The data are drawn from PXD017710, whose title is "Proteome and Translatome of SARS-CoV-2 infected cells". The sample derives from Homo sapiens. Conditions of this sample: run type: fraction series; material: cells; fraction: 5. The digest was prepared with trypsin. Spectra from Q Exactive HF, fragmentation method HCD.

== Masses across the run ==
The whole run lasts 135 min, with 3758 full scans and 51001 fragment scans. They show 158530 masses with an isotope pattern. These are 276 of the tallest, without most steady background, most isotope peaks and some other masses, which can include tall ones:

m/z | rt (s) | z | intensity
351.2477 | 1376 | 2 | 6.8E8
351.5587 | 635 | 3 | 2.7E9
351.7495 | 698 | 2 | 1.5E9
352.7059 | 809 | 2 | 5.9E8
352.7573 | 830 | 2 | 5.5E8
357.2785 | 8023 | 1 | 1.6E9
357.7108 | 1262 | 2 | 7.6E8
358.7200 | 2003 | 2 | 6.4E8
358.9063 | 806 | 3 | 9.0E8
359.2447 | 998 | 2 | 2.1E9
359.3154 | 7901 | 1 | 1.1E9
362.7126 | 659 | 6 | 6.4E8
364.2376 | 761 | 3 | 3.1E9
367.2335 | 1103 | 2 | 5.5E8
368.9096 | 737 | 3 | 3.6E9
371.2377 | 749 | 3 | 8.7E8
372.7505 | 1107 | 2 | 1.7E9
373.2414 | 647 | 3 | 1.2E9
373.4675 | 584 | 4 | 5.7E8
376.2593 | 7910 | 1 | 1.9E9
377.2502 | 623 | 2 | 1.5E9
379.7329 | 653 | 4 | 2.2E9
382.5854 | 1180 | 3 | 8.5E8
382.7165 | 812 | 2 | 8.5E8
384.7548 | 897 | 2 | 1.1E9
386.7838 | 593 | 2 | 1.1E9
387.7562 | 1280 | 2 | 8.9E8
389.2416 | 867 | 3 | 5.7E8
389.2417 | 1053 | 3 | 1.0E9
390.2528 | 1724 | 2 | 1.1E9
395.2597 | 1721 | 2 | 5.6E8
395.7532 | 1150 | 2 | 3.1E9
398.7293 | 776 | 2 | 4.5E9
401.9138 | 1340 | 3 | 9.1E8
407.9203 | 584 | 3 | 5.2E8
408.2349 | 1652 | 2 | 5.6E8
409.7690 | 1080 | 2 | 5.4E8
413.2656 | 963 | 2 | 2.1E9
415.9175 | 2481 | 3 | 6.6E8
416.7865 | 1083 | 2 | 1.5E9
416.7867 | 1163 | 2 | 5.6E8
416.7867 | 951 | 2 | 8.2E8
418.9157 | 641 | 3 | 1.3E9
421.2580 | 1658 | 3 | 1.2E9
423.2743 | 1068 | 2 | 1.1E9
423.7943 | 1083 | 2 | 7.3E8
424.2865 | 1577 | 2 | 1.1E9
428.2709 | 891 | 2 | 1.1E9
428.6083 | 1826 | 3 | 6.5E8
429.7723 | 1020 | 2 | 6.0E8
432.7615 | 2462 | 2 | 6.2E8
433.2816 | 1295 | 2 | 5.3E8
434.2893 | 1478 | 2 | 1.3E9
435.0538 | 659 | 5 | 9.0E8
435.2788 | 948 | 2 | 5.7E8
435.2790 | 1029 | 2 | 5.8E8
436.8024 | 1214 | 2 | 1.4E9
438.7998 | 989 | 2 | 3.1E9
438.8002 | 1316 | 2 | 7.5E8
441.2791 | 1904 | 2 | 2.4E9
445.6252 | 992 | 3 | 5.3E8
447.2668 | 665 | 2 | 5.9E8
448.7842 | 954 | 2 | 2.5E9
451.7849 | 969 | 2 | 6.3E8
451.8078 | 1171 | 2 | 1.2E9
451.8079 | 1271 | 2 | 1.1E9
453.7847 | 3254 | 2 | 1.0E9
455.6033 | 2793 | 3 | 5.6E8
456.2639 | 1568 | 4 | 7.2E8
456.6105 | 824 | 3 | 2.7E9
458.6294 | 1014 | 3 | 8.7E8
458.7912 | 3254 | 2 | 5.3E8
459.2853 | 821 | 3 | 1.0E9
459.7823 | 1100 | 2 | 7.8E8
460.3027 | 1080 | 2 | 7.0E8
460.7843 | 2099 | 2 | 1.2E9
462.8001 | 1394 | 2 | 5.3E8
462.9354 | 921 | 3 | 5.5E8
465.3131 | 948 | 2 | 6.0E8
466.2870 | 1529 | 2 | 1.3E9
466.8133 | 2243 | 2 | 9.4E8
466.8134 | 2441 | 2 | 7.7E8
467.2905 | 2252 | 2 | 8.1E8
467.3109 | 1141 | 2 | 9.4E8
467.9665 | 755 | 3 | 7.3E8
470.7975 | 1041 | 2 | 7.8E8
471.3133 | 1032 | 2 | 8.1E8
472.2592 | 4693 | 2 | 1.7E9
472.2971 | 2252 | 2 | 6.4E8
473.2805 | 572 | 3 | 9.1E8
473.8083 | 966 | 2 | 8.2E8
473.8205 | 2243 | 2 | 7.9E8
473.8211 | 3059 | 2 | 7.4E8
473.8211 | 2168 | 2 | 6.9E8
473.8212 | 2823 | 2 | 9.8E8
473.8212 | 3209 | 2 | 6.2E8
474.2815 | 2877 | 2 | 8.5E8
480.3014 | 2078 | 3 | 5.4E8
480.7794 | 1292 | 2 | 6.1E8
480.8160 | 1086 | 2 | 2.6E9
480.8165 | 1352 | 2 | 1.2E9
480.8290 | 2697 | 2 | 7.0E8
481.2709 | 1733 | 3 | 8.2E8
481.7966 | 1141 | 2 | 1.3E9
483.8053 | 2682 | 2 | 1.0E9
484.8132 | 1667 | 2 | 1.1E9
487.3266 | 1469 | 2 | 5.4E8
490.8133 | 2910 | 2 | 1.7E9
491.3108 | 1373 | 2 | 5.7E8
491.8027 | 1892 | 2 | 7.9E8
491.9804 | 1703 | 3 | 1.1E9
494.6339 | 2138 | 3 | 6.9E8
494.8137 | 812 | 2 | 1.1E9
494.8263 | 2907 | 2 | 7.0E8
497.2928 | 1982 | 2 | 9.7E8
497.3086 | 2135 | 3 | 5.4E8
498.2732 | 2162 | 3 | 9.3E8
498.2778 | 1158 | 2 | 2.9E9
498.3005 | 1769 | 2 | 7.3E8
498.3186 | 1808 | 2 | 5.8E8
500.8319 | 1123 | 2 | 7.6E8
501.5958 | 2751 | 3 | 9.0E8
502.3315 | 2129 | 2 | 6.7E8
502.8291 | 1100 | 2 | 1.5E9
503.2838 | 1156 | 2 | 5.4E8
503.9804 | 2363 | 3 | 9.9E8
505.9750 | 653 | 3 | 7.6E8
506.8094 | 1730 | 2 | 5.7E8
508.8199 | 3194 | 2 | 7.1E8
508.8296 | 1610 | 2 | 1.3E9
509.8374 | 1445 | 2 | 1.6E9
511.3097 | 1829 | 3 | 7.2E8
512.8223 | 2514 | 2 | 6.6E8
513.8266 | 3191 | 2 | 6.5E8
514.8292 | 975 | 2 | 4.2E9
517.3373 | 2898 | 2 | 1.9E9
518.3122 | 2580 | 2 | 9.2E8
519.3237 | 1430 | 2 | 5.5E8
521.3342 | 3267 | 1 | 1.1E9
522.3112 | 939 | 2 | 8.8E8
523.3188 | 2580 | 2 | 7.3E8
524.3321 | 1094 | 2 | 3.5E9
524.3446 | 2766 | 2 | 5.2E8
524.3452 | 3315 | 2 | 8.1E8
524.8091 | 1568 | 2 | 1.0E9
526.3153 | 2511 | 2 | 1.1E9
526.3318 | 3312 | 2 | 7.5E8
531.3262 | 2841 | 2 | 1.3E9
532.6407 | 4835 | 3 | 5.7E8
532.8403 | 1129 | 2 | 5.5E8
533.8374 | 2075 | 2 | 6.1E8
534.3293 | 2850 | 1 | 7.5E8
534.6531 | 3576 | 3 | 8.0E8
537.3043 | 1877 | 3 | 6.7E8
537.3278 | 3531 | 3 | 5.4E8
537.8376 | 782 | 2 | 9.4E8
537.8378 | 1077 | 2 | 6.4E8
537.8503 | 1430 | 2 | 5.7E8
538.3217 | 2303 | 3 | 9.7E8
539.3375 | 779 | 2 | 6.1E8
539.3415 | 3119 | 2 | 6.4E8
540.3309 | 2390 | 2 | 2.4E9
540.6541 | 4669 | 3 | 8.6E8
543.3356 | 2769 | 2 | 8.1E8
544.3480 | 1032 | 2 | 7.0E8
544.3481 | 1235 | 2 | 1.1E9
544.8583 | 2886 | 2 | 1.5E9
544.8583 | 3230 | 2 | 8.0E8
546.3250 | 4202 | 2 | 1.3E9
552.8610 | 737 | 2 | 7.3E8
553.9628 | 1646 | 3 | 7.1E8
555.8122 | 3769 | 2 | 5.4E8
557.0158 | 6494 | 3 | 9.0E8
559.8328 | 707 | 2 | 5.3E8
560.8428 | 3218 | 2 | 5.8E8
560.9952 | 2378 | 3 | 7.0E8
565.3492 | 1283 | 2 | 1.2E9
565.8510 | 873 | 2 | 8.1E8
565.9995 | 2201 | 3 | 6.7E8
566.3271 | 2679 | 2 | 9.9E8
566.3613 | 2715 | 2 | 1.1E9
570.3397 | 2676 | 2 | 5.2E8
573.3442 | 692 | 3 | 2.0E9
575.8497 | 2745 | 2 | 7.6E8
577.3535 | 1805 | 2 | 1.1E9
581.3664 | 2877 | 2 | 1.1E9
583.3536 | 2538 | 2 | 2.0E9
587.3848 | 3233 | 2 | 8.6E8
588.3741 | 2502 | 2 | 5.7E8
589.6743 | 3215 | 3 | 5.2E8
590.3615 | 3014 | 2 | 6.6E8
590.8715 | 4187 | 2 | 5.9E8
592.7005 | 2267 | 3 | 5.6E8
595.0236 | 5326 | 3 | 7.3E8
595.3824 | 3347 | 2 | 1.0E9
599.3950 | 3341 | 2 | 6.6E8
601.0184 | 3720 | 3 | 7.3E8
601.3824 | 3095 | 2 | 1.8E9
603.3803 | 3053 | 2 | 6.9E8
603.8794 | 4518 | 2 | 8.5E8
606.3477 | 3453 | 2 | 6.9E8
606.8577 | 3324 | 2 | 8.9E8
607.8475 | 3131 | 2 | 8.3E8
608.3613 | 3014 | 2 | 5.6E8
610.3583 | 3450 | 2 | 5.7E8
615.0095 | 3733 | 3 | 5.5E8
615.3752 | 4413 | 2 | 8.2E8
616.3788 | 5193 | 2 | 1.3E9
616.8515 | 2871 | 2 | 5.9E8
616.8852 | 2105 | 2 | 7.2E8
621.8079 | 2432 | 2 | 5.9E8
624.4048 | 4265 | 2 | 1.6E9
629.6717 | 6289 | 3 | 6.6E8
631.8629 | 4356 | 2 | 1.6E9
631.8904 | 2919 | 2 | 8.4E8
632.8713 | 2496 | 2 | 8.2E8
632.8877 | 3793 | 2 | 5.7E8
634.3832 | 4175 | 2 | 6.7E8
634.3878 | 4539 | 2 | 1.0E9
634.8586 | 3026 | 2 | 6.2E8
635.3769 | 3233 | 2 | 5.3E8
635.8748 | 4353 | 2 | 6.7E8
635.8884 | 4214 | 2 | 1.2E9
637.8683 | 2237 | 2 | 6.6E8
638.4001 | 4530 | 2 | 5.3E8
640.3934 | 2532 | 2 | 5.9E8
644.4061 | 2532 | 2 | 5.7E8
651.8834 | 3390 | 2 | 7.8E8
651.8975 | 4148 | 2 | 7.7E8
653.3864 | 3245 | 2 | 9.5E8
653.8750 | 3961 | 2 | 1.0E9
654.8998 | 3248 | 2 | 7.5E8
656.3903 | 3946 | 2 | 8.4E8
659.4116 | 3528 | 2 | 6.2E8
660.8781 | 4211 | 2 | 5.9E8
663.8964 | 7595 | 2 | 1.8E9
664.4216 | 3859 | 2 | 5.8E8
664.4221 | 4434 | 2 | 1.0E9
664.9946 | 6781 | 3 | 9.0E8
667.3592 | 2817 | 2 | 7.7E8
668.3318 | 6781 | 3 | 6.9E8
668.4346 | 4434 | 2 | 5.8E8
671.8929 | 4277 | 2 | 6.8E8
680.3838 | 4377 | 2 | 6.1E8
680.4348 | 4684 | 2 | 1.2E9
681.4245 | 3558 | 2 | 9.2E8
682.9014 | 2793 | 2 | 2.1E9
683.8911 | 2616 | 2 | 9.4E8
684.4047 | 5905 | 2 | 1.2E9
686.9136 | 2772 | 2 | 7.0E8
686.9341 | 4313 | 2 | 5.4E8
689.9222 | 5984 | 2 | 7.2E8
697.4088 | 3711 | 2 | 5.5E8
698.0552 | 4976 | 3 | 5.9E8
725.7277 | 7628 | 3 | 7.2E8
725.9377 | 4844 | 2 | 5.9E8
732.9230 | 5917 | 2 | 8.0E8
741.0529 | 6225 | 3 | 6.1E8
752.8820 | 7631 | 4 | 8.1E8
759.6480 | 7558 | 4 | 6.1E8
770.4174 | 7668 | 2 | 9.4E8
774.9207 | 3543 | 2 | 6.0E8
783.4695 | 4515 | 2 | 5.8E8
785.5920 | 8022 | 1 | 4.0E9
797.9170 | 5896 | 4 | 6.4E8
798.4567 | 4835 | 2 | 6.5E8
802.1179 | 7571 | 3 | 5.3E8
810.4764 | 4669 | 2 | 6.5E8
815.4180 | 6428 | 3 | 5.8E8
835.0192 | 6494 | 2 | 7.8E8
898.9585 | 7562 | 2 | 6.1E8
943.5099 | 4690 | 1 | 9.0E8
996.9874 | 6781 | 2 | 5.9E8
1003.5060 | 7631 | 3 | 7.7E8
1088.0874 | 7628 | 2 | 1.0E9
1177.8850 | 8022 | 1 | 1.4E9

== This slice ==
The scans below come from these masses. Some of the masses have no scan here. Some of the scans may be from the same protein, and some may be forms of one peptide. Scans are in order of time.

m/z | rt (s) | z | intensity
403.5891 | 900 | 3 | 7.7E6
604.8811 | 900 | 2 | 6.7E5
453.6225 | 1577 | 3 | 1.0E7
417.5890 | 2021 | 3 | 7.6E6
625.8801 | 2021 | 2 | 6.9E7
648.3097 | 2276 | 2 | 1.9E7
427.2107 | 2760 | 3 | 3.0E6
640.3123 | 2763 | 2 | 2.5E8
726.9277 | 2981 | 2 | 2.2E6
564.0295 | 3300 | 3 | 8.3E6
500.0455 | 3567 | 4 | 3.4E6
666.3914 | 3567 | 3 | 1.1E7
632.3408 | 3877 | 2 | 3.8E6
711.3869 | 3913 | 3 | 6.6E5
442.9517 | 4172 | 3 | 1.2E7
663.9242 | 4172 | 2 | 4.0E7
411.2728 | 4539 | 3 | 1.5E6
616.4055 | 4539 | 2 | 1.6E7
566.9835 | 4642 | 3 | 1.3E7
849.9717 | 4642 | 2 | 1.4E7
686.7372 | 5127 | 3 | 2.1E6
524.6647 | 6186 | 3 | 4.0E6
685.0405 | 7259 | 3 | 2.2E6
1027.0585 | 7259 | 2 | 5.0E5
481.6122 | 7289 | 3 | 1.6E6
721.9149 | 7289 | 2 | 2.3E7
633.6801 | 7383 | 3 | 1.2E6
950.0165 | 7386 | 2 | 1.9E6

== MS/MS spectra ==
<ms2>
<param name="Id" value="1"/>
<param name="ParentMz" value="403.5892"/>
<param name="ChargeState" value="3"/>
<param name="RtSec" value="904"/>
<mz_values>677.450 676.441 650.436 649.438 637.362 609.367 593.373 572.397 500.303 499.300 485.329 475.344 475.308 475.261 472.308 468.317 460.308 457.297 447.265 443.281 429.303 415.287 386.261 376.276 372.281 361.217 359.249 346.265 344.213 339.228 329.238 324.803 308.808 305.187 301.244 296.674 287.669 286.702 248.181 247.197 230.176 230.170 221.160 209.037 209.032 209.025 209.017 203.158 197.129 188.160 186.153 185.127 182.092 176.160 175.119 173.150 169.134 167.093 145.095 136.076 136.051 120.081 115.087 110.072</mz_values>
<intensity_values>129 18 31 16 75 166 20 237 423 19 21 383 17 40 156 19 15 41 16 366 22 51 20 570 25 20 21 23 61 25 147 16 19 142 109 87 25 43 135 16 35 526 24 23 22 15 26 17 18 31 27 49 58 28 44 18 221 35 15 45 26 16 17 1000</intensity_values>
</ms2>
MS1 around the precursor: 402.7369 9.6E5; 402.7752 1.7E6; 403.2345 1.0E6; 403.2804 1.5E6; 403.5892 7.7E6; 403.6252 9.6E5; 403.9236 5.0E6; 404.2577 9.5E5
Assigned peaks:
  376.276 y1
  475.344 y2
  572.397 y3
  286.702 y3^2+
  329.238 b1
  443.281 b2
  500.303 b3
  637.362 b4
  359.249 y1-17
  301.244 a1
  415.287 a2
  472.308 a3
  609.367 a4
  169.134 internal PV-28
  197.129 internal PV
  110.072 Imm-H
  230.170 whole tag
Proposed sequence: (tmt)-VNGHPVK(tmt)
How sure: 99%

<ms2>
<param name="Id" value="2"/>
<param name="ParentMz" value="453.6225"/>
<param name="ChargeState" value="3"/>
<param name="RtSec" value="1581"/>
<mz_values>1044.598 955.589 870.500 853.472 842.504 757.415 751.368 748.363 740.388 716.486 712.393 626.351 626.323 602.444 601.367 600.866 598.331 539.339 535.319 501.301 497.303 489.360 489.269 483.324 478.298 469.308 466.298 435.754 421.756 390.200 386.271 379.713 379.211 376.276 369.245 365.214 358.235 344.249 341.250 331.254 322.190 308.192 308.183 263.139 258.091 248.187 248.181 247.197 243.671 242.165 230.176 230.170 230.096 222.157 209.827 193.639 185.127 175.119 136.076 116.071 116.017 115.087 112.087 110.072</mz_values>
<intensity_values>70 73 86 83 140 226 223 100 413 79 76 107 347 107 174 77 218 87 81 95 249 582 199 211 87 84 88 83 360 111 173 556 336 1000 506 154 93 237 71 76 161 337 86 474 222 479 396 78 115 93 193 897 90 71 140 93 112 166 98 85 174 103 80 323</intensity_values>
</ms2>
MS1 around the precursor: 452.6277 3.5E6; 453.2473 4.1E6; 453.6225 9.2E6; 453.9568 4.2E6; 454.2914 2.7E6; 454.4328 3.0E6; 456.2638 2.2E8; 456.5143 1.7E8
Assigned peaks:
  376.276 y1
  489.360 y2
  602.444 y3
  716.486 y4
  386.271 b1
  193.639 b1^2+
  322.190 b3^2+
  757.415 b4
  379.211 b4^2+
  870.500 b5
  435.754 b5^2+
  497.303 b2-17
  626.351 b3-17
  740.388 b4-17
  853.472 b5-17
  842.504 a5
  112.087 Imm-R-17
  230.170 whole tag
Proposed sequence: (tmt)-RQENLLK(tmt)
How sure: 99%

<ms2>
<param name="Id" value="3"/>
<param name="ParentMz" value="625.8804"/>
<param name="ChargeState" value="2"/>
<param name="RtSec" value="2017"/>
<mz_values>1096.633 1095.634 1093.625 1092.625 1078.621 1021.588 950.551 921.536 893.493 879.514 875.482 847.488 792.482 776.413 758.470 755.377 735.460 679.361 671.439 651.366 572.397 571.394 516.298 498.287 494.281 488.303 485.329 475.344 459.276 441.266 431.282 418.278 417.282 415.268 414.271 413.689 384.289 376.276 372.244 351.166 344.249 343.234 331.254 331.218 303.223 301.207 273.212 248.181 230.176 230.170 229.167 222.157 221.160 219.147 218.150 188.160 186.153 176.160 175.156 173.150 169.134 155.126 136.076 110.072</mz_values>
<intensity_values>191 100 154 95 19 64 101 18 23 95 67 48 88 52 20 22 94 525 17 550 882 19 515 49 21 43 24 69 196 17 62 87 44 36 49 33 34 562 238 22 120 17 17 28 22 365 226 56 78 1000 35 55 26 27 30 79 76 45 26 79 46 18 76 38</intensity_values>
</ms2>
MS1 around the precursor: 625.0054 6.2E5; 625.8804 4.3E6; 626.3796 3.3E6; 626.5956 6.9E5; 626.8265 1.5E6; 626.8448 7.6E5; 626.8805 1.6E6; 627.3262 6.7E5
Assigned peaks:
  376.276 y1
  475.344 y2
  572.397 y3
  735.460 y4
  792.482 y5
  879.514 y6
  950.551 y7
  301.207 b1
  372.244 b2
  459.276 b3
  516.298 b4
  679.361 b5
  776.413 b6
  875.482 b7
  441.266 b3-18
  498.287 b4-18
  273.212 a1
  344.249 a2
  431.282 a3
  488.303 a4
  651.366 a5
  847.488 a7
  136.076 Imm-Y
  230.170 whole tag
Proposed sequence: (tmt)-AASGYPVK(tmt)
How sure: 99%

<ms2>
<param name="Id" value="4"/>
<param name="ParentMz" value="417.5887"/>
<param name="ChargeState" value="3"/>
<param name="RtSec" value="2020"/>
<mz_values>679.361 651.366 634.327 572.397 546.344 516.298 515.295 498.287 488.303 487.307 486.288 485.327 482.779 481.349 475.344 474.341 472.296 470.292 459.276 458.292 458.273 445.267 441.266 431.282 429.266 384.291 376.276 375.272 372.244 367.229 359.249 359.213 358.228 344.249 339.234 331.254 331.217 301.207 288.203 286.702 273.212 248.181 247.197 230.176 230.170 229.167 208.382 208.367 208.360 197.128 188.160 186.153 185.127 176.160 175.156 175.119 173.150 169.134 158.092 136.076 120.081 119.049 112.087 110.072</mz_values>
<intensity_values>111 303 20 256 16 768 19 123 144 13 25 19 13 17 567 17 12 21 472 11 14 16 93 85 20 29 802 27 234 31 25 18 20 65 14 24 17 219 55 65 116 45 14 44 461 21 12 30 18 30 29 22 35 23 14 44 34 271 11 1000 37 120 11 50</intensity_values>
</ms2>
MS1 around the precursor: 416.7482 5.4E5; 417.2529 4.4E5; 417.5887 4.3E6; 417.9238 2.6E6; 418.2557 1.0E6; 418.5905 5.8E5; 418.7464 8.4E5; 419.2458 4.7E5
The same neutral mass as scan 3, in a different charge state and at about the same time. Shared peaks include scan 3's b1, b2, b3, b4, b5, y1, y2 and y3.
Assigned peaks:
  376.276 y1
  475.344 y2
  572.397 y3
  286.702 y3^2+
  301.207 b1
  372.244 b2
  459.276 b3
  516.298 b4
  679.361 b5
  359.249 y1-17
  441.266 b3-18
  498.287 b4-18
  273.212 a1
  344.249 a2
  431.282 a3
  488.303 a4
  651.366 a5
  169.134 internal PV-28
  197.128 internal PV
  136.076 Imm-Y
  230.170 whole tag
Proposed sequence: (tmt)-AASGYPVK(tmt)
How sure: 99%

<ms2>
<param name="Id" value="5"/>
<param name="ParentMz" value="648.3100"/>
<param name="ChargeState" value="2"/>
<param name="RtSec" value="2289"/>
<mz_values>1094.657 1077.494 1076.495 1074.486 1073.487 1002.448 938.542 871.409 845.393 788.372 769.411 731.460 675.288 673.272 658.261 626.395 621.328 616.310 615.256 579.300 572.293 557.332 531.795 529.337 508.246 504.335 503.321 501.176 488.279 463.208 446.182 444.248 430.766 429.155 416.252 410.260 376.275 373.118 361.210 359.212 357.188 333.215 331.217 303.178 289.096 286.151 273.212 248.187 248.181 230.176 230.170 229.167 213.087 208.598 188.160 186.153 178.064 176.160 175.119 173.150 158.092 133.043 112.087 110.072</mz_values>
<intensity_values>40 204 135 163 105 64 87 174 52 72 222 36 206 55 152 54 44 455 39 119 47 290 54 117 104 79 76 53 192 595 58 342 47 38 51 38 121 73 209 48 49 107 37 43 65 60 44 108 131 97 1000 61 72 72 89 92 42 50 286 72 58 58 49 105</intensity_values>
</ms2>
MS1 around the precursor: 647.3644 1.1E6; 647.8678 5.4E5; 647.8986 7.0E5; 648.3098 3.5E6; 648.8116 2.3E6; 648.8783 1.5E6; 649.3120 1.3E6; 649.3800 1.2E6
Assigned peaks:
  175.119 y1
  303.178 y2
  463.208 y3
  675.288 y5
  788.372 y6
  361.210 b1
  508.246 b2
  621.328 b3
  158.092 y1-17
  286.151 y2-17
  446.182 y3-17
  658.261 y5-17
  871.409 y7-64
  444.248 b2-64
  557.332 b3-64
  769.411 b5-64
  333.215 a1
  616.310 parent-64^2+
  373.118 internal PDC(cam)
  501.176 internal PDC(cam)Q
  112.087 Imm-R-17
  133.043 Imm-C(cam)
  230.170 whole tag
Proposed sequence: (tmt)-MM(ox)IPDC(cam)QR
How sure: 98%

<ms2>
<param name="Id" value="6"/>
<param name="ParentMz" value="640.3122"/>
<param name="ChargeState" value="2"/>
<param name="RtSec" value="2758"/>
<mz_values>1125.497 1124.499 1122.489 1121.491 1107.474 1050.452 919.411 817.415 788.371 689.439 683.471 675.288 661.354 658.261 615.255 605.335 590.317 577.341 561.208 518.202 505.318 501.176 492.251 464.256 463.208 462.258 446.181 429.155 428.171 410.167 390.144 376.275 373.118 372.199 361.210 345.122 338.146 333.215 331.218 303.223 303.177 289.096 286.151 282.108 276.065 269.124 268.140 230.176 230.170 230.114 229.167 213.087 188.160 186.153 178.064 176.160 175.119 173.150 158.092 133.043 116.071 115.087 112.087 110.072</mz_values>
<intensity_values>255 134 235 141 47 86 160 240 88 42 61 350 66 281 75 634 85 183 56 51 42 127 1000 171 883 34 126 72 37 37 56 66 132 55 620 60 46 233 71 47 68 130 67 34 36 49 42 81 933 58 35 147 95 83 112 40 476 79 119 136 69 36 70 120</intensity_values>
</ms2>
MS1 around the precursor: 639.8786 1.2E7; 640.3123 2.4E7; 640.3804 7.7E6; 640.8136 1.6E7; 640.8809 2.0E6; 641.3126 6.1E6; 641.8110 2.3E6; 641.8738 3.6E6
Compared with scan 5, the neutral mass is about 16.00 Da lighter. Shared peaks include that scan's b1, y1, y2, y3, y5 and y6. Shifted by that mass: that scan's b2 to 492.251, b3 to 605.335.
Assigned peaks:
  175.119 y1
  303.177 y2
  463.208 y3
  675.288 y5
  338.146 y5^2+
  788.371 y6
  919.411 y7
  361.210 b1
  492.251 b2
  605.335 b3
  817.415 b5
  158.092 y1-17
  286.151 y2-17
  446.181 y3-17
  561.208 y4-17
  658.261 y5-17
  333.215 a1
  464.256 a2
  577.341 a3
  213.087 internal PD
  276.065 internal DC(cam)
  289.096 internal C(cam)Q
  373.118 internal PDC(cam)
  501.176 internal PDC(cam)Q
  112.087 Imm-R-17
  133.043 Imm-C(cam)
  230.170 whole tag
Proposed sequence: (tmt)-MMIPDC(cam)QR
How sure: 99%

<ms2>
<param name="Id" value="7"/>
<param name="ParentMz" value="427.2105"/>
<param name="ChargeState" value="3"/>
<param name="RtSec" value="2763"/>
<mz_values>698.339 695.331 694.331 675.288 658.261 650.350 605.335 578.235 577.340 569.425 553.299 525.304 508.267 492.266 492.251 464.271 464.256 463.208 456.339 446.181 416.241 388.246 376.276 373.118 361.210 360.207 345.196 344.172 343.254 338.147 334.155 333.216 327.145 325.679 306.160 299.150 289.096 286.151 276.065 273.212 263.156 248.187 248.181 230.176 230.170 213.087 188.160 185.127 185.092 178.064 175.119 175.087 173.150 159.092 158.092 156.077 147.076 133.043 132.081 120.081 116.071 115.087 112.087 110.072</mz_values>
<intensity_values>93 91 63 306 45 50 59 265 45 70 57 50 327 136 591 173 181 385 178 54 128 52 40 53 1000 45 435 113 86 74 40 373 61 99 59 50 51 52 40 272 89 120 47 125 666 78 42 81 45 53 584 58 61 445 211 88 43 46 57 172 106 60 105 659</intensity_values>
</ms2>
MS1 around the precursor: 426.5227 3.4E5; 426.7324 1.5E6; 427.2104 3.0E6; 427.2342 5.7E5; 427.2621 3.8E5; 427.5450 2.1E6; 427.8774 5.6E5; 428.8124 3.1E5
Same neutral mass as scan 6, in a different charge state and at about the same time. Shared peaks include scan 6's b1, b2, b3, y1, y3, y5 and y5^2+.
Assigned peaks:
  175.119 y1
  463.208 y3
  578.235 y4
  675.288 y5
  338.147 y5^2+
  361.210 b1
  492.251 b2
  605.335 b3
  158.092 y1-17
  286.151 y2-17
  446.181 y3-17
  658.261 y5-17
  333.216 a1
  464.256 a2
  577.340 a3
  185.092 internal PD-28
  213.087 internal PD
  276.065 internal DC(cam)
  289.096 internal C(cam)Q
  373.118 internal PDC(cam)
  112.087 Imm-R-17
  133.043 Imm-C(cam)
  230.170 whole tag
Proposed sequence: (tmt)-MMIPDC(cam)QR
How sure: 99%

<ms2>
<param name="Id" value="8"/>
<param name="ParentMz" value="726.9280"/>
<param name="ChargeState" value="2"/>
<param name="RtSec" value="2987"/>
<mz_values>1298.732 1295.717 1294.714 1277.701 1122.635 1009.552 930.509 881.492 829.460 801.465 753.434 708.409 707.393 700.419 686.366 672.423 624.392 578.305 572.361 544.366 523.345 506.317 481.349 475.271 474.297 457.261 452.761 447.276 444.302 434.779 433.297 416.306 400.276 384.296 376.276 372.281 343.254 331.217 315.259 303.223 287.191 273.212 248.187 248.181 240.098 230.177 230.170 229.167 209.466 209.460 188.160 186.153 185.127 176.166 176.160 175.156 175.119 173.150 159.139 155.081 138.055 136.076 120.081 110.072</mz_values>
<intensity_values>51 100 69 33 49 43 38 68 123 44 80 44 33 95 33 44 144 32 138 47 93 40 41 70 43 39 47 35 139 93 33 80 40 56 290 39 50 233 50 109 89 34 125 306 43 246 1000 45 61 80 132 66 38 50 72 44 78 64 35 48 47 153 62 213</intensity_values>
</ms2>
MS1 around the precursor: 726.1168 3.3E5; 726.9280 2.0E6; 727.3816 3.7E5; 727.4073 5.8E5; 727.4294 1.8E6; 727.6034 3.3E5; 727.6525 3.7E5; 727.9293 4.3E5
Assigned peaks:
  376.276 y1
  523.345 y2
  624.392 y3
  753.434 y4
  881.492 y5
  1009.552 y6
  1122.635 y7
  331.217 b1
  444.302 b2
  572.361 b3
  700.419 b4
  829.460 b5
  930.509 b6
  506.317 y2-17
  303.223 a1
  416.306 a2
  544.366 a3
  672.423 a4
  801.465 a5
  120.081 Imm-F
  230.170 whole tag
Proposed sequence: (tmt)-TLQQQ(deam)TFK(tmt)
How sure: 99%

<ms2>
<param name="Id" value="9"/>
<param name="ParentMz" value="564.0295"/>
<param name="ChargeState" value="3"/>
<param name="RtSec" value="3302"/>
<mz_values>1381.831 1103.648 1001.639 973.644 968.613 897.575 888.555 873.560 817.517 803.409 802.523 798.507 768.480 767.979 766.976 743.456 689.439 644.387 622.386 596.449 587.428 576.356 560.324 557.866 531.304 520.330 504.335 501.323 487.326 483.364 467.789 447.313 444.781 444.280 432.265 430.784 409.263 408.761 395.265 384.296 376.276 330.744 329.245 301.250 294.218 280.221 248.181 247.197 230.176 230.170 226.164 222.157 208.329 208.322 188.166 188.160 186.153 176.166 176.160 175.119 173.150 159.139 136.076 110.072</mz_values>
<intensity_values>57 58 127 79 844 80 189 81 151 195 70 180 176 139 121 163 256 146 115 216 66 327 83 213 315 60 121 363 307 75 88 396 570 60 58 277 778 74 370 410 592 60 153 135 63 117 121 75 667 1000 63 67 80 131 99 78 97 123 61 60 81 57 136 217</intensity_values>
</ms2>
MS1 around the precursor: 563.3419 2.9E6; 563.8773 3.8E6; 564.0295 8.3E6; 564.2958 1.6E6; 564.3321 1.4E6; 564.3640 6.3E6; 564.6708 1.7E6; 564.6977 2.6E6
Assigned peaks:
  376.276 y1
  447.313 y2
  576.356 y3
  689.439 y4
  802.523 y5
  873.560 y6
  1103.648 y8
  587.428 b1
  294.218 b1^2+
  817.517 b3
  409.263 b3^2+
  888.555 b4
  444.781 b4^2+
  1001.639 b5
  501.323 b5^2+
  557.866 b6^2+
  622.386 b7^2+
  973.644 a5
  230.170 whole tag
Proposed sequence: (tmt)-K(tmt)TEALLEAK(tmt)
How sure: 99%

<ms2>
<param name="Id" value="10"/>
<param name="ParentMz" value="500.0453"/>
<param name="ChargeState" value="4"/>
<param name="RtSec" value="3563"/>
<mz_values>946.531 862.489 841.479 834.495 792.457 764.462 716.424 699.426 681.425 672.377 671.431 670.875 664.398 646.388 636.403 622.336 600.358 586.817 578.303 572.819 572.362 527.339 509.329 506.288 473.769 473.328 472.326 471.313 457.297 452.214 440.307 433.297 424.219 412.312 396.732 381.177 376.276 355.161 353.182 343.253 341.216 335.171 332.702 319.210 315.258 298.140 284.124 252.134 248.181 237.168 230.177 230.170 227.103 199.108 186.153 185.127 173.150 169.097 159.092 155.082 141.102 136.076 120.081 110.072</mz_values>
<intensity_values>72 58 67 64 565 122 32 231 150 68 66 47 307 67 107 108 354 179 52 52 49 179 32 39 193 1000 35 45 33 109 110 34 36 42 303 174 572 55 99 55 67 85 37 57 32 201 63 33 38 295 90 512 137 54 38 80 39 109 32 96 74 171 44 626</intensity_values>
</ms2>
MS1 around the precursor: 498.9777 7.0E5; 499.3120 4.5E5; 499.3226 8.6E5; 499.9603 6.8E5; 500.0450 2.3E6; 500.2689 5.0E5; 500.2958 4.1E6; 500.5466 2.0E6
Assigned peaks:
  376.276 y1
  473.328 y2
  237.168 y2^2+
  440.307 b2
  527.339 b3
  664.398 b4
  332.702 b4^2+
  792.457 b5
  396.732 b5^2+
  946.531 b7
  473.769 b7^2+
  586.817 b9^2+
  622.336 b10^2+
  509.329 b3-18
  646.388 b4-18
  578.303 b9-17^2+
  412.312 a2
  636.403 a4
  764.462 a5
  141.102 internal AP-28
  155.082 internal PG
  169.097 internal AP
  185.127 internal AL
  199.108 internal PE-28
  227.103 internal PE
  252.134 internal PGP
  284.124 internal GPE
  298.140 internal PEA
  355.161 internal GPEA
  381.177 internal PGPE
  452.214 internal PGPEA
  110.072 Imm-H
  230.170 whole tag
Proposed sequence: (tmt)-PLSHQPGPEAPALPK(tmt)
How sure: 99%

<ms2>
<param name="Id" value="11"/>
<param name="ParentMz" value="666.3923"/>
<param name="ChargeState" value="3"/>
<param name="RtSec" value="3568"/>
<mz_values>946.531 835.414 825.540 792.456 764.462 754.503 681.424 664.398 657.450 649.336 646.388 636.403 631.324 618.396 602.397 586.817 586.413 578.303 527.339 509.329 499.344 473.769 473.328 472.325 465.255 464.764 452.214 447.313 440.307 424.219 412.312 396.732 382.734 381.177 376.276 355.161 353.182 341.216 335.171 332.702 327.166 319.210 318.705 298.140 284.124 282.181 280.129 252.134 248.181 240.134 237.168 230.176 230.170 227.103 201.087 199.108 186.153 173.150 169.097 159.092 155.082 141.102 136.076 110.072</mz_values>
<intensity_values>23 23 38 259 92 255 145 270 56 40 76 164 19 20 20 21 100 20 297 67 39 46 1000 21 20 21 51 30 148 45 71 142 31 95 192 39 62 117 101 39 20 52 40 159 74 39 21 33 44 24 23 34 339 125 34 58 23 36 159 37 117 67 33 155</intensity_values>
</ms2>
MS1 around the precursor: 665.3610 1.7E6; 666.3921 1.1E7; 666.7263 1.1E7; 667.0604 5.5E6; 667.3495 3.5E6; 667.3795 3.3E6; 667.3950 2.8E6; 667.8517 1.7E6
The same neutral mass as scan 10, in a different charge state and at about the same time. Recurring here: that scan's b5, b5^2+, b7, b7^2+, b9^2+, y1, y2 and y2^2+.
Assigned peaks:
  376.276 y1
  473.328 y2
  237.168 y2^2+
  586.413 y3
  657.450 y4
  754.503 y5
  825.540 y6
  440.307 b2
  527.339 b3
  664.398 b4
  332.702 b4^2+
  792.456 b5
  396.732 b5^2+
  946.531 b7
  473.769 b7^2+
  586.817 b9^2+
  509.329 b3-18
  646.388 b4-18
  464.764 b7-18^2+
  465.255 b7-17^2+
  578.303 b9-17^2+
  412.312 a2
  499.344 a3
  636.403 a4
  764.462 a5
  141.102 internal AP-28
  155.082 internal PG
  169.097 internal AP
  199.108 internal PE-28
  201.087 internal EA
  227.103 internal PE
  240.134 internal APA
  252.134 internal PGP
  280.129 internal PEA-18
  282.181 internal PAL
  284.124 internal GPE
  298.140 internal PEA
  355.161 internal GPEA
  381.177 internal PGPE
  452.214 internal PGPEA
  110.072 Imm-H
  230.170 whole tag
Proposed sequence: (tmt)-PLSHQPGPEAPALPK(tmt)
How sure: 99%

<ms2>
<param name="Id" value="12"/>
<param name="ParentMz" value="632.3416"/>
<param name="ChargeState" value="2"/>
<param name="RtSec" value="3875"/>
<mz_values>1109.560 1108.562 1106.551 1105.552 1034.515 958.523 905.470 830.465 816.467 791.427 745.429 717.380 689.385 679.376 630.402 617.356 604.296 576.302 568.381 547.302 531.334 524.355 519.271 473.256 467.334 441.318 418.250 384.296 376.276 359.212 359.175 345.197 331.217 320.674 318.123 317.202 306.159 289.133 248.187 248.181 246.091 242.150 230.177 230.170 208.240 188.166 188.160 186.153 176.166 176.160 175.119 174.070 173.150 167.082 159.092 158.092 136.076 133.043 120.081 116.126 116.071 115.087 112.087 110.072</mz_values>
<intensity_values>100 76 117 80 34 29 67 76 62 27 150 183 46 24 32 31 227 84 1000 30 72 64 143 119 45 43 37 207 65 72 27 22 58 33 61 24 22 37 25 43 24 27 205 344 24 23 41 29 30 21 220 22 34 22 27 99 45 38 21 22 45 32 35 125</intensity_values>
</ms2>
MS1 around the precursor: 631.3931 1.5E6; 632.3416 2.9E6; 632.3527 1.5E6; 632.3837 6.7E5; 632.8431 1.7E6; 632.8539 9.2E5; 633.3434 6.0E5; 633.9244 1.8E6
Assigned peaks:
  175.119 y1
  306.159 y2
  547.302 y4
  791.427 y6
  905.470 y7
  359.212 b1
  473.256 b2
  604.296 b3
  717.380 b4
  830.465 b5
  958.523 b6
  158.092 y1-17
  289.133 y2-17
  331.217 a1
  576.302 a3
  689.385 a4
  359.175 internal NMI
  112.087 Imm-R-17
  230.170 whole tag
Proposed sequence: (tmt)-ENMILQMR
How sure: 99%
Another precursor seems to contribute: (tmt)-STLVDALC(cam)R (2+), giving b2 418.250, y4 519.271, b3 531.334, b4 630.402, b5 745.429, b6 816.467

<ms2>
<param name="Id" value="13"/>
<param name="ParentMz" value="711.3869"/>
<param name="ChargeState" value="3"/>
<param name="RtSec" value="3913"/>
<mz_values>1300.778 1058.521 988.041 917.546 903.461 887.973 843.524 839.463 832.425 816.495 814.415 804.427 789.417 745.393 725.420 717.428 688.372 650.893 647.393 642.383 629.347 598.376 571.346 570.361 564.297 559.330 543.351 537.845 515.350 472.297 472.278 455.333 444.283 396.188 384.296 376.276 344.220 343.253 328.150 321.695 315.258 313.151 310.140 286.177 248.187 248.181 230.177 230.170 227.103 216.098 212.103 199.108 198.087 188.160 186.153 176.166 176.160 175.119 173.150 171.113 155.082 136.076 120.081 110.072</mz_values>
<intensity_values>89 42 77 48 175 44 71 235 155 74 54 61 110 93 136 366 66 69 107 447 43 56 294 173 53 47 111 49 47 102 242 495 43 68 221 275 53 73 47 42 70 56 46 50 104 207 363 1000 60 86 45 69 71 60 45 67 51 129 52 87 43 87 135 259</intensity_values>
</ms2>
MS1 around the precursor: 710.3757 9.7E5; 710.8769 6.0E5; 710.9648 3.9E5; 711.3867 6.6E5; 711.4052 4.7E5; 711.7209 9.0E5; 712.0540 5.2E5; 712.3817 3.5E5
Assigned peaks: nothing assigned
Proposed sequence: not identified

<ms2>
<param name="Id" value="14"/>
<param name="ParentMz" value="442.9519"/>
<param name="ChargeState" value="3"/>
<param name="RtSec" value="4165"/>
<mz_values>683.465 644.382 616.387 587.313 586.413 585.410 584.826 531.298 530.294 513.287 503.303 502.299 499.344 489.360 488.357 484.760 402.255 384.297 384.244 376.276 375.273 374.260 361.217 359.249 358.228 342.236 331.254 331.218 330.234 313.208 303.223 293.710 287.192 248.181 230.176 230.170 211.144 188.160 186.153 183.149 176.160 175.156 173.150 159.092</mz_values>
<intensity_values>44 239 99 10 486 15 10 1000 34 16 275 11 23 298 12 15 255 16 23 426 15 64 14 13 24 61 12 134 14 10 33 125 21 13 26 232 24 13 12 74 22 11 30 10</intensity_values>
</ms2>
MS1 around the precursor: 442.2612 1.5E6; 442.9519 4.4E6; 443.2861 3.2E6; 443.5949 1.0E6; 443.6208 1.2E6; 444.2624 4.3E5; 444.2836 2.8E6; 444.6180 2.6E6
Assigned peaks:
  376.276 y1
  489.360 y2
  586.413 y3
  293.710 y3^2+
  683.465 y4
  342.236 y4^2+
  331.218 b1
  402.255 b2
  531.298 b3
  644.382 b4
  359.249 y1-17
  384.244 b2-18
  513.287 b3-18
  303.223 a1
  374.260 a2
  503.303 a3
  616.387 a4
  183.149 internal LP-28
  211.144 internal LP
  230.170 whole tag
Proposed sequence: (tmt)-TAELPPLK(tmt)
How sure: 99%

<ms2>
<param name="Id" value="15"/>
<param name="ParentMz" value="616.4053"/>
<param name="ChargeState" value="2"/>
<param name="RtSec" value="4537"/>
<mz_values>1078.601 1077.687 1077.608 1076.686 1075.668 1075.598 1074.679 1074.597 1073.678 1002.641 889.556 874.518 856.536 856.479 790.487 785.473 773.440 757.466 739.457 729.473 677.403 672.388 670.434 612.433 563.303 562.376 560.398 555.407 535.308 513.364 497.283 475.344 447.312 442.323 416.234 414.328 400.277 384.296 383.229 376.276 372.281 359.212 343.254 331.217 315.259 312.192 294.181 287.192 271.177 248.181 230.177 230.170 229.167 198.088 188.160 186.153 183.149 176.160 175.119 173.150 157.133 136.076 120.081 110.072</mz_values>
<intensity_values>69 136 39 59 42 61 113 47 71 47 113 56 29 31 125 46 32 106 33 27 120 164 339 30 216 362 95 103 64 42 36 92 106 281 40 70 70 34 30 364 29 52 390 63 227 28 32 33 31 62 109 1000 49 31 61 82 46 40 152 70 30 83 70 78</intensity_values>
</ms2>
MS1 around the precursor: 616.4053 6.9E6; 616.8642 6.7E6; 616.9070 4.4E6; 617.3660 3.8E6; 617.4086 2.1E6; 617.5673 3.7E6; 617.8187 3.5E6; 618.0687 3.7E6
Assigned peaks:
  376.276 y1
  475.344 y2
  562.376 y3
  677.403 y4
  790.487 y5
  889.556 y6
  343.254 b1
  442.323 b2
  555.407 b3
  670.434 b4
  757.466 b5
  856.536 b6
  739.457 b5-18
  315.259 a1
  414.328 a2
  729.473 a5
  230.170 whole tag
Proposed sequence: (tmt)-LVLDSVK(tmt)
How sure: 99%

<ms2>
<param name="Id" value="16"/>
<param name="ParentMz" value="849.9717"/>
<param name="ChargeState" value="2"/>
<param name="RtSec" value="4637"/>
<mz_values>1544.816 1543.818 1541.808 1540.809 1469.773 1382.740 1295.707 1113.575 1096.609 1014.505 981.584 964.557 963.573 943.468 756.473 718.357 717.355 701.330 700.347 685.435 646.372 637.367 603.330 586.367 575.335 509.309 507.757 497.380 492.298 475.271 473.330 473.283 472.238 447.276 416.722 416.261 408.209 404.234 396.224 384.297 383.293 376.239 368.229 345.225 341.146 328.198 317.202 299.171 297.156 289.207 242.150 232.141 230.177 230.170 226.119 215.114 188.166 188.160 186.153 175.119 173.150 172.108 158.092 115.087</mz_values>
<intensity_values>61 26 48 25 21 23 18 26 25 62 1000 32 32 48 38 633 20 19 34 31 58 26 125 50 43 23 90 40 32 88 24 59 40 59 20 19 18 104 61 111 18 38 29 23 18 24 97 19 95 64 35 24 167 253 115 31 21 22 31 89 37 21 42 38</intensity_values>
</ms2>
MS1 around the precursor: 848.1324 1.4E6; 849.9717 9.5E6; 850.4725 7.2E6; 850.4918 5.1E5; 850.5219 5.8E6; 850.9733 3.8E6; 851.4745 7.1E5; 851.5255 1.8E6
Assigned peaks:
  175.119 y1
  232.141 y2
  345.225 y3
  416.261 y4
  473.283 y5
  586.367 y6
  685.435 y7
  756.473 y8
  981.584 y10
  1096.609 y11
  1295.707 y13
  1382.740 y14
  317.202 b1
  404.234 b2
  475.271 b3
  603.330 b4
  718.357 b5
  943.468 b7
  1014.505 b8
  1113.575 b9
  158.092 y1-17
  215.114 y2-17
  328.198 y3-17
  964.557 y10-17
  700.347 b5-18
  701.330 b5-17
  289.207 a1
  376.239 a2
  447.276 a3
  575.335 a4
  226.119 internal PQ
  242.150 internal LGA
  297.156 internal PQA
  299.171 internal QAV
  341.146 internal QDP
  396.224 internal PQAV
  509.309 internal PQAVL
  230.170 whole tag
Proposed sequence: (tmt)-SSAQDPQAVLGALGR
How sure: 99%

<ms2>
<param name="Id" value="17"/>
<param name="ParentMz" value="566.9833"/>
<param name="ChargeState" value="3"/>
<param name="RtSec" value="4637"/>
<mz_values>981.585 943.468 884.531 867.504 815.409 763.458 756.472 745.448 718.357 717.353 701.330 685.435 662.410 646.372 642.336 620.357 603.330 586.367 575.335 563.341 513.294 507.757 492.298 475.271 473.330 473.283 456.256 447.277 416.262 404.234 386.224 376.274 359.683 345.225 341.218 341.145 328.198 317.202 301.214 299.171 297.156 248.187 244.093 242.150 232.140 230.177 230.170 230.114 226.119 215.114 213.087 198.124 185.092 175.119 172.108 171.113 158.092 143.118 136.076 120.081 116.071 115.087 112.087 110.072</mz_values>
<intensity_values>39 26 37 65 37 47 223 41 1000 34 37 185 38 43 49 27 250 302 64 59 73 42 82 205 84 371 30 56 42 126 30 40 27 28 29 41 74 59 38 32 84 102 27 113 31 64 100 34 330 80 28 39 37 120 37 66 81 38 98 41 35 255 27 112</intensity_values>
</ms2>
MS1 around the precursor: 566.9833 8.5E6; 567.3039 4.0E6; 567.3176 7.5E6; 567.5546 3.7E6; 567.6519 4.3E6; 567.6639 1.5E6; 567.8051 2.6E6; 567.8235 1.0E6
The same neutral mass as scan 16, in a different charge state and at about the same time. Shared peaks include that scan's y2, y3, y4, y5, y6, y7, y8 and y10.
Assigned peaks:
  175.119 y1
  232.140 y2
  345.225 y3
  416.262 y4
  473.283 y5
  586.367 y6
  685.435 y7
  756.472 y8
  884.531 y9
  981.585 y10
  317.202 b1
  404.234 b2
  475.271 b3
  603.330 b4
  718.357 b5
  815.409 b6
  943.468 b7
  158.092 y1-17
  215.114 y2-17
  328.198 y3-17
  456.256 y5-17
  867.504 y9-17
  386.224 b2-18
  701.330 b5-17
  447.277 a3
  575.335 a4
  143.118 internal AV-28
  171.113 internal AV
  185.092 internal DP-28
  198.124 internal PQ-28
  213.087 internal DP
  226.119 internal PQ
  242.150 internal LGA
  244.093 internal QD
  297.156 internal PQA
  299.171 internal QAV
  341.145 internal QDP
  341.218 internal AVLG
  112.087 Imm-R-17
  230.170 whole tag
Proposed sequence: (tmt)-SSAQDPQAVLGALGR
How sure: 99%

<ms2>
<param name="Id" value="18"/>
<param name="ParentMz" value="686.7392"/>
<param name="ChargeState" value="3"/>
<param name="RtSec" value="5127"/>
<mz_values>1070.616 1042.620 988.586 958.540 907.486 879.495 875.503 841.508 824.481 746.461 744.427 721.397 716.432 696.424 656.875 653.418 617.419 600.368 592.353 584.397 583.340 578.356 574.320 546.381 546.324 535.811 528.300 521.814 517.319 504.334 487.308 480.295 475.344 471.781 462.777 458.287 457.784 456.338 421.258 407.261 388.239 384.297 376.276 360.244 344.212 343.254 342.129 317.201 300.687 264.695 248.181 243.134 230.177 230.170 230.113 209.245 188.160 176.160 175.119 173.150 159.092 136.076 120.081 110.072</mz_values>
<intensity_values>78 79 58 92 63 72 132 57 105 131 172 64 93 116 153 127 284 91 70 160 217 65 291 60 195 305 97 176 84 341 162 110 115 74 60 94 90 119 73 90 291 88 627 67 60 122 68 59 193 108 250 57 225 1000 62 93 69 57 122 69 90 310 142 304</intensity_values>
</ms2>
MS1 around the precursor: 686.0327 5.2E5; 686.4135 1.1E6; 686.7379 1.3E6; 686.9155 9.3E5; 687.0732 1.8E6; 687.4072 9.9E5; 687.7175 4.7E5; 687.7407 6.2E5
Assigned peaks:
  376.276 y1
  504.334 y2
  617.419 y3
  746.461 y4
  875.503 y5
  988.586 y6
  600.368 b3
  300.687 b3^2+
  841.508 b5
  421.258 b5^2+
  471.781 b6^2+
  1070.616 b7
  535.811 b7^2+
  592.353 b8^2+
  656.875 b9^2+
  721.397 b10^2+
  487.308 y2-17
  583.340 b3-17
  696.424 b4-17
  824.481 b5-17
  462.777 b6-18^2+
  1042.620 a7
  230.170 whole tag
Proposed sequence: (tmt)-VRDLQTQLEELQK(tmt)
How sure: 99%

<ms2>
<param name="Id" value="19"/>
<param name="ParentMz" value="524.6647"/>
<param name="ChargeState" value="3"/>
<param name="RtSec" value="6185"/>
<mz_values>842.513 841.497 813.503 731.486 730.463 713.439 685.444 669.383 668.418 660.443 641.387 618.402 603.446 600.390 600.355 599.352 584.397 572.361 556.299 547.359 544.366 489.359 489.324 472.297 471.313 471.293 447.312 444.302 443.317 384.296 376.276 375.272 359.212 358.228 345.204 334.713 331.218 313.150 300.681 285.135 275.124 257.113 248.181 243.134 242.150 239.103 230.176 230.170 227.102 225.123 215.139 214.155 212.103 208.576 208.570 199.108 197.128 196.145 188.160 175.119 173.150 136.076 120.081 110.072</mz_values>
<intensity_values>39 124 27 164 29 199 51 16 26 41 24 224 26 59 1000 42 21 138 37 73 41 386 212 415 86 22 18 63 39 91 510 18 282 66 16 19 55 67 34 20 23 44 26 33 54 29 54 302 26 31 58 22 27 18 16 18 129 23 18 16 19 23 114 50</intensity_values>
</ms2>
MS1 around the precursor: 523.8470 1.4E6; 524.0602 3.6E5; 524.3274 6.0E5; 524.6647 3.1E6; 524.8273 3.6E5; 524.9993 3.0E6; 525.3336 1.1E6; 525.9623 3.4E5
Assigned peaks:
  376.276 y1
  489.359 y2
  618.402 y3
  731.486 y4
  359.212 b1
  472.297 b2
  600.355 b3
  713.439 b4
  841.497 b5
  600.390 y3-18
  842.513 y5-17
  331.218 a1
  444.302 a2
  572.361 a3
  685.444 a4
  813.503 a5
  214.155 internal LQ-28
  215.139 internal LE-28
  225.123 internal LE-18
  242.150 internal LQ
  243.134 internal LE
  230.170 whole tag
Proposed sequence: (tmt)-ELQIQLELK(tmt)
How sure: 99%

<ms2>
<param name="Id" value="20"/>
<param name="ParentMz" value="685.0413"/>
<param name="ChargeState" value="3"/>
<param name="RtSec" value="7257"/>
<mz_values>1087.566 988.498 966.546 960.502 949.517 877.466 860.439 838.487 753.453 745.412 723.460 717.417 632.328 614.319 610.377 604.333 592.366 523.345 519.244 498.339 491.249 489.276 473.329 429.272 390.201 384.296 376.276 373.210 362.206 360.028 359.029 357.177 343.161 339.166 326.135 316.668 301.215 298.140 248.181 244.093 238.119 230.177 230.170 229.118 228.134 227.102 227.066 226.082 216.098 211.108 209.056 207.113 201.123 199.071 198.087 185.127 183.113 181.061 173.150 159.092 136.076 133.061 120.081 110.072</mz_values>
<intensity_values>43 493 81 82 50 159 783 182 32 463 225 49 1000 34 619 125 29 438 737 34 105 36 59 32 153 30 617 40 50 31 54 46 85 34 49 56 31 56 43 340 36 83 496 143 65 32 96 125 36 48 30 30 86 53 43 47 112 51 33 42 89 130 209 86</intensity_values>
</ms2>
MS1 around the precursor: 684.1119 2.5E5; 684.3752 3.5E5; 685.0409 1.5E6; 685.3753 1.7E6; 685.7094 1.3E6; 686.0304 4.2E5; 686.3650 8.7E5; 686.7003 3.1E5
Assigned peaks:
  376.276 y1
  523.345 y2
  610.377 y3
  723.460 y4
  838.487 y5
  966.546 y6
  390.201 b1
  519.244 b2
  632.328 b3
  745.412 b4
  860.439 b5
  988.498 b6
  1087.566 b7
  592.366 y3-18
  949.517 y6-17
  614.319 b3-18
  362.206 a1
  491.249 a2
  604.333 a3
  717.417 a4
  960.502 a6
  183.113 internal LS-18
  201.123 internal LS
  216.098 internal DQ-28
  228.134 internal QV
  229.118 internal LD
  244.093 internal DQ
  343.161 internal DQV
  357.177 internal LDQ
  120.081 Imm-F
  230.170 whole tag
Proposed sequence: (tmt)-C(cam)ELLDQVQDLSFK(tmt)
How sure: 99%

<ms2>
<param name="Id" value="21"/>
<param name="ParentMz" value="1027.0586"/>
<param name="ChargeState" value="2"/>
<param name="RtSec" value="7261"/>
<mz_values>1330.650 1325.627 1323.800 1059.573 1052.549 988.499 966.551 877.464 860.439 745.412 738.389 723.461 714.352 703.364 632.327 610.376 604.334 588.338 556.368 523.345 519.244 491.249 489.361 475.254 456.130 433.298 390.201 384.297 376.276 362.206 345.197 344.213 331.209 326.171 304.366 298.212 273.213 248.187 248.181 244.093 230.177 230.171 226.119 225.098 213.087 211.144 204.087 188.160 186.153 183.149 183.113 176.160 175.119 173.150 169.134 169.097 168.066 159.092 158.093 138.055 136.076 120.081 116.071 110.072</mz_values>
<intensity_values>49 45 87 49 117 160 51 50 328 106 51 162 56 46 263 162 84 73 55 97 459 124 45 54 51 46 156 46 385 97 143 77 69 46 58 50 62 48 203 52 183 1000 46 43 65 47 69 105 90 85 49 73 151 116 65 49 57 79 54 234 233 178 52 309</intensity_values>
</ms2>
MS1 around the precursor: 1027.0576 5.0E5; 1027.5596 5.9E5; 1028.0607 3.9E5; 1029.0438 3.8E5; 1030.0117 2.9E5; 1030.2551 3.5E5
The same neutral mass as scan 20, at another charge and at about the same time. Shared peaks include scan 20's b4, b5, b6, y1, y2, y3, y4 and y6.
Assigned peaks:
  376.276 y1
  523.345 y2
  610.376 y3
  723.461 y4
  966.551 y6
  390.201 b1
  519.244 b2
  632.327 b3
  745.412 b4
  860.439 b5
  988.499 b6
  1330.650 b9
  588.338 y8-18^2+
  362.206 a1
  491.249 a2
  604.334 a3
  120.081 Imm-F
  230.171 whole tag
Proposed sequence: (tmt)-C(cam)ELLDQVQDLSFK(tmt)
How sure: 99%

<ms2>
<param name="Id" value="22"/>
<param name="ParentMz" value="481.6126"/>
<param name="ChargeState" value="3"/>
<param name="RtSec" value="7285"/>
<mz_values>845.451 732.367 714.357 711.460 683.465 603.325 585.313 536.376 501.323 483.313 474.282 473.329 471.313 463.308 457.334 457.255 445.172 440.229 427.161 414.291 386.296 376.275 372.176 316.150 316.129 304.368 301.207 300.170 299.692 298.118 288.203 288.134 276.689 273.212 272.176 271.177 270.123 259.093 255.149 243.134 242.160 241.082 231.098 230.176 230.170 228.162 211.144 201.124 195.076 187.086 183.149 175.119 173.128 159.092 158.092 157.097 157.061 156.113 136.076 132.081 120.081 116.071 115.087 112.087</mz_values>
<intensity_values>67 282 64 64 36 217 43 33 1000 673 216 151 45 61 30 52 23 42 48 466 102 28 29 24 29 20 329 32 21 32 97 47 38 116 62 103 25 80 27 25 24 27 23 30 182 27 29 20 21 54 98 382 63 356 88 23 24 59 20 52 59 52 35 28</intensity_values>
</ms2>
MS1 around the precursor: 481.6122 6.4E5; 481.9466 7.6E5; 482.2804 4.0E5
Assigned peaks:
  175.119 y1
  288.203 y2
  474.282 y3
  603.325 y4
  732.367 y5
  845.451 y6
  301.207 b1
  414.291 b2
  501.323 b3
  711.460 b5
  158.092 y1-17
  271.177 y2-17
  457.255 y3-17
  585.313 y4-18
  714.357 y5-18
  483.313 b3-18
  273.212 a1
  386.296 a2
  473.329 a3
  683.465 a5
  173.128 internal LS-28
  183.149 internal PL-28
  201.124 internal LS
  211.144 internal PL
  231.098 internal EE-28
  241.082 internal EE-18
  243.134 internal LE
  259.093 internal EE
  272.176 internal WL-28
  288.134 internal EW-28
  298.118 internal EW-18
  300.170 internal WL
  316.129 internal EW
  372.176 internal LEE
  427.161 internal EEW-18
  445.172 internal EEW
  112.087 Imm-R-17
  159.092 Imm-W
  230.170 whole tag
Proposed sequence: (tmt)-ALSPLEEWLR
How sure: 99%

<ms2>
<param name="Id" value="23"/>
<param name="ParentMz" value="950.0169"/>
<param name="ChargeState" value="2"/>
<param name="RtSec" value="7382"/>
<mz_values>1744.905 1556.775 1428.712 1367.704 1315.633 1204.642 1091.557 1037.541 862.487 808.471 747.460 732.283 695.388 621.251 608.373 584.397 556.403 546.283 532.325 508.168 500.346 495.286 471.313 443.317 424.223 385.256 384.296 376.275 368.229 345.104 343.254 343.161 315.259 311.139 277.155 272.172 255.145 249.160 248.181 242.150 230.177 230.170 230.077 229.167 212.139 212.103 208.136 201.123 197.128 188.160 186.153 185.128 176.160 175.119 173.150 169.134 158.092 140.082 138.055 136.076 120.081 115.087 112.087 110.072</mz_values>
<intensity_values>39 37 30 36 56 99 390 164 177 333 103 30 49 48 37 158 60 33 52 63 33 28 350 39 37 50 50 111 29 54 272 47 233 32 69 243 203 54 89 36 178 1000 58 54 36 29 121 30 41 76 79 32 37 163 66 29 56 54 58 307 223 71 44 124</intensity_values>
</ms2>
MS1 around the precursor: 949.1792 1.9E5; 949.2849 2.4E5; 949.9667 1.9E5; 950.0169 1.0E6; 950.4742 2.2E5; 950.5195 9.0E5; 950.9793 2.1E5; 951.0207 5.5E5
Assigned peaks:
  175.119 y1
  272.172 y2
  385.256 y3
  532.325 y4
  695.388 y5
  808.471 y6
  1037.541 y8
  1315.633 y10
  1428.712 y11
  1556.775 y12
  343.254 b1
  471.313 b2
  584.397 b3
  747.460 b4
  862.487 b5
  1091.557 b7
  1204.642 b8
  1367.704 b9
  158.092 y1-17
  255.145 y2-17
  368.229 y3-17
  315.259 a1
  443.317 a2
  556.403 a3
  230.077 internal DN
  242.150 internal QL
  249.160 internal LY-28
  277.155 internal LY
  311.139 internal YF
  343.161 internal NDI
  345.104 internal DND
  424.223 internal IYF
  508.168 internal YDND
  112.087 Imm-R-17
  120.081 Imm-F
  136.076 Imm-Y
  230.170 whole tag
Proposed sequence: (tmt)-IQLYDNDIYFIPR
How sure: 99%

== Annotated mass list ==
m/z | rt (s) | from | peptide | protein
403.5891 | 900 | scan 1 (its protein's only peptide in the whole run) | (tmt)-VNGHPVK(tmt) | DDI2 (rests on one peptide)
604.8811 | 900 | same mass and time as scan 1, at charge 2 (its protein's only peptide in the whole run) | (tmt)-VNGHPVK(tmt) | DDI2 (rests on one peptide)
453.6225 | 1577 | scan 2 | (tmt)-RQENLLK(tmt) | GOLGA4
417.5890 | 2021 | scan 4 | (tmt)-AASGYPVK(tmt) | VARS1
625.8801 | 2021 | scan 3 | (tmt)-AASGYPVK(tmt) | VARS1
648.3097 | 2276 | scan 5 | (tmt)-MM(ox)IPDC(cam)QR | TBCA
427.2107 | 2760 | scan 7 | (tmt)-MMIPDC(cam)QR | TBCA
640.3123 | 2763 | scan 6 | (tmt)-MMIPDC(cam)QR | TBCA
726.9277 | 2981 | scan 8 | (tmt)-TLQQQ(deam)TFK(tmt) | RAD23B (or a close relative)
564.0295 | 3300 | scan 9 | (tmt)-K(tmt)TEALLEAK(tmt) | GOLGA4
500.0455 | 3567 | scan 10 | (tmt)-PLSHQPGPEAPALPK(tmt) | VARS1
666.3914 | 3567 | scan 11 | (tmt)-PLSHQPGPEAPALPK(tmt) | VARS1
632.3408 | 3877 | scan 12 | (tmt)-ENMILQMR | GOLGA4
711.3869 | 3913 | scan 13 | not assigned | -
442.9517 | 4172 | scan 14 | (tmt)-TAELPPLK(tmt) | PTGR1
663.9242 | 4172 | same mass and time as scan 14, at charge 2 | (tmt)-TAELPPLK(tmt) | PTGR1
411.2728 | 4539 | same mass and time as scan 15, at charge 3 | (tmt)-LVLDSVK(tmt) | TBCA
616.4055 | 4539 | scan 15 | (tmt)-LVLDSVK(tmt) | TBCA
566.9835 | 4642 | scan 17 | (tmt)-SSAQDPQAVLGALGR | VARS1
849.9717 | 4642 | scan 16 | (tmt)-SSAQDPQAVLGALGR | VARS1
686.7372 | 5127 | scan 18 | (tmt)-VRDLQTQLEELQK(tmt) | GOLGA4
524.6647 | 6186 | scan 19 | (tmt)-ELQIQLELK(tmt) | GOLGA4
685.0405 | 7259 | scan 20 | (tmt)-C(cam)ELLDQVQDLSFK(tmt) | GOLGA4
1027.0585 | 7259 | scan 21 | (tmt)-C(cam)ELLDQVQDLSFK(tmt) | GOLGA4
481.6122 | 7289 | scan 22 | (tmt)-ALSPLEEWLR | VARS1
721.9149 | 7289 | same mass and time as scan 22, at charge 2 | (tmt)-ALSPLEEWLR | VARS1
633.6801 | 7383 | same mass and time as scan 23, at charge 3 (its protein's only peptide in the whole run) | (tmt)-IQLYDNDIYFIPR | RSBN1L (rests on one peptide)
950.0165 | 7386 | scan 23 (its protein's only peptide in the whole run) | (tmt)-IQLYDNDIYFIPR | RSBN1L (rests on one peptide)

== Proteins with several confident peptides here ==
- Scans 2, 9, 12, 18, 19, 20 and 21: 6 peptides of Golgin subfamily A member 4 (GOLGA4, Q13439). These scans cover residues 290-296, 910-917, 1223-1231, 1408-1420, 1462-1470 and 2074-2086 of its 2230 residues.
- Scans 3, 4, 10, 11, 16, 17 and 22: 4 peptides of Valine--tRNA ligase (VARS1, P26640). These scans cover residues 123-147, 215-229 and 1223-1230 of its 1264 residues.
- Scans 5, 6, 7 and 15: 2 peptides of Tubulin-specific chaperone A (TBCA, O75347). These scans cover residues 62-69 and 99-105 of its 108 residues.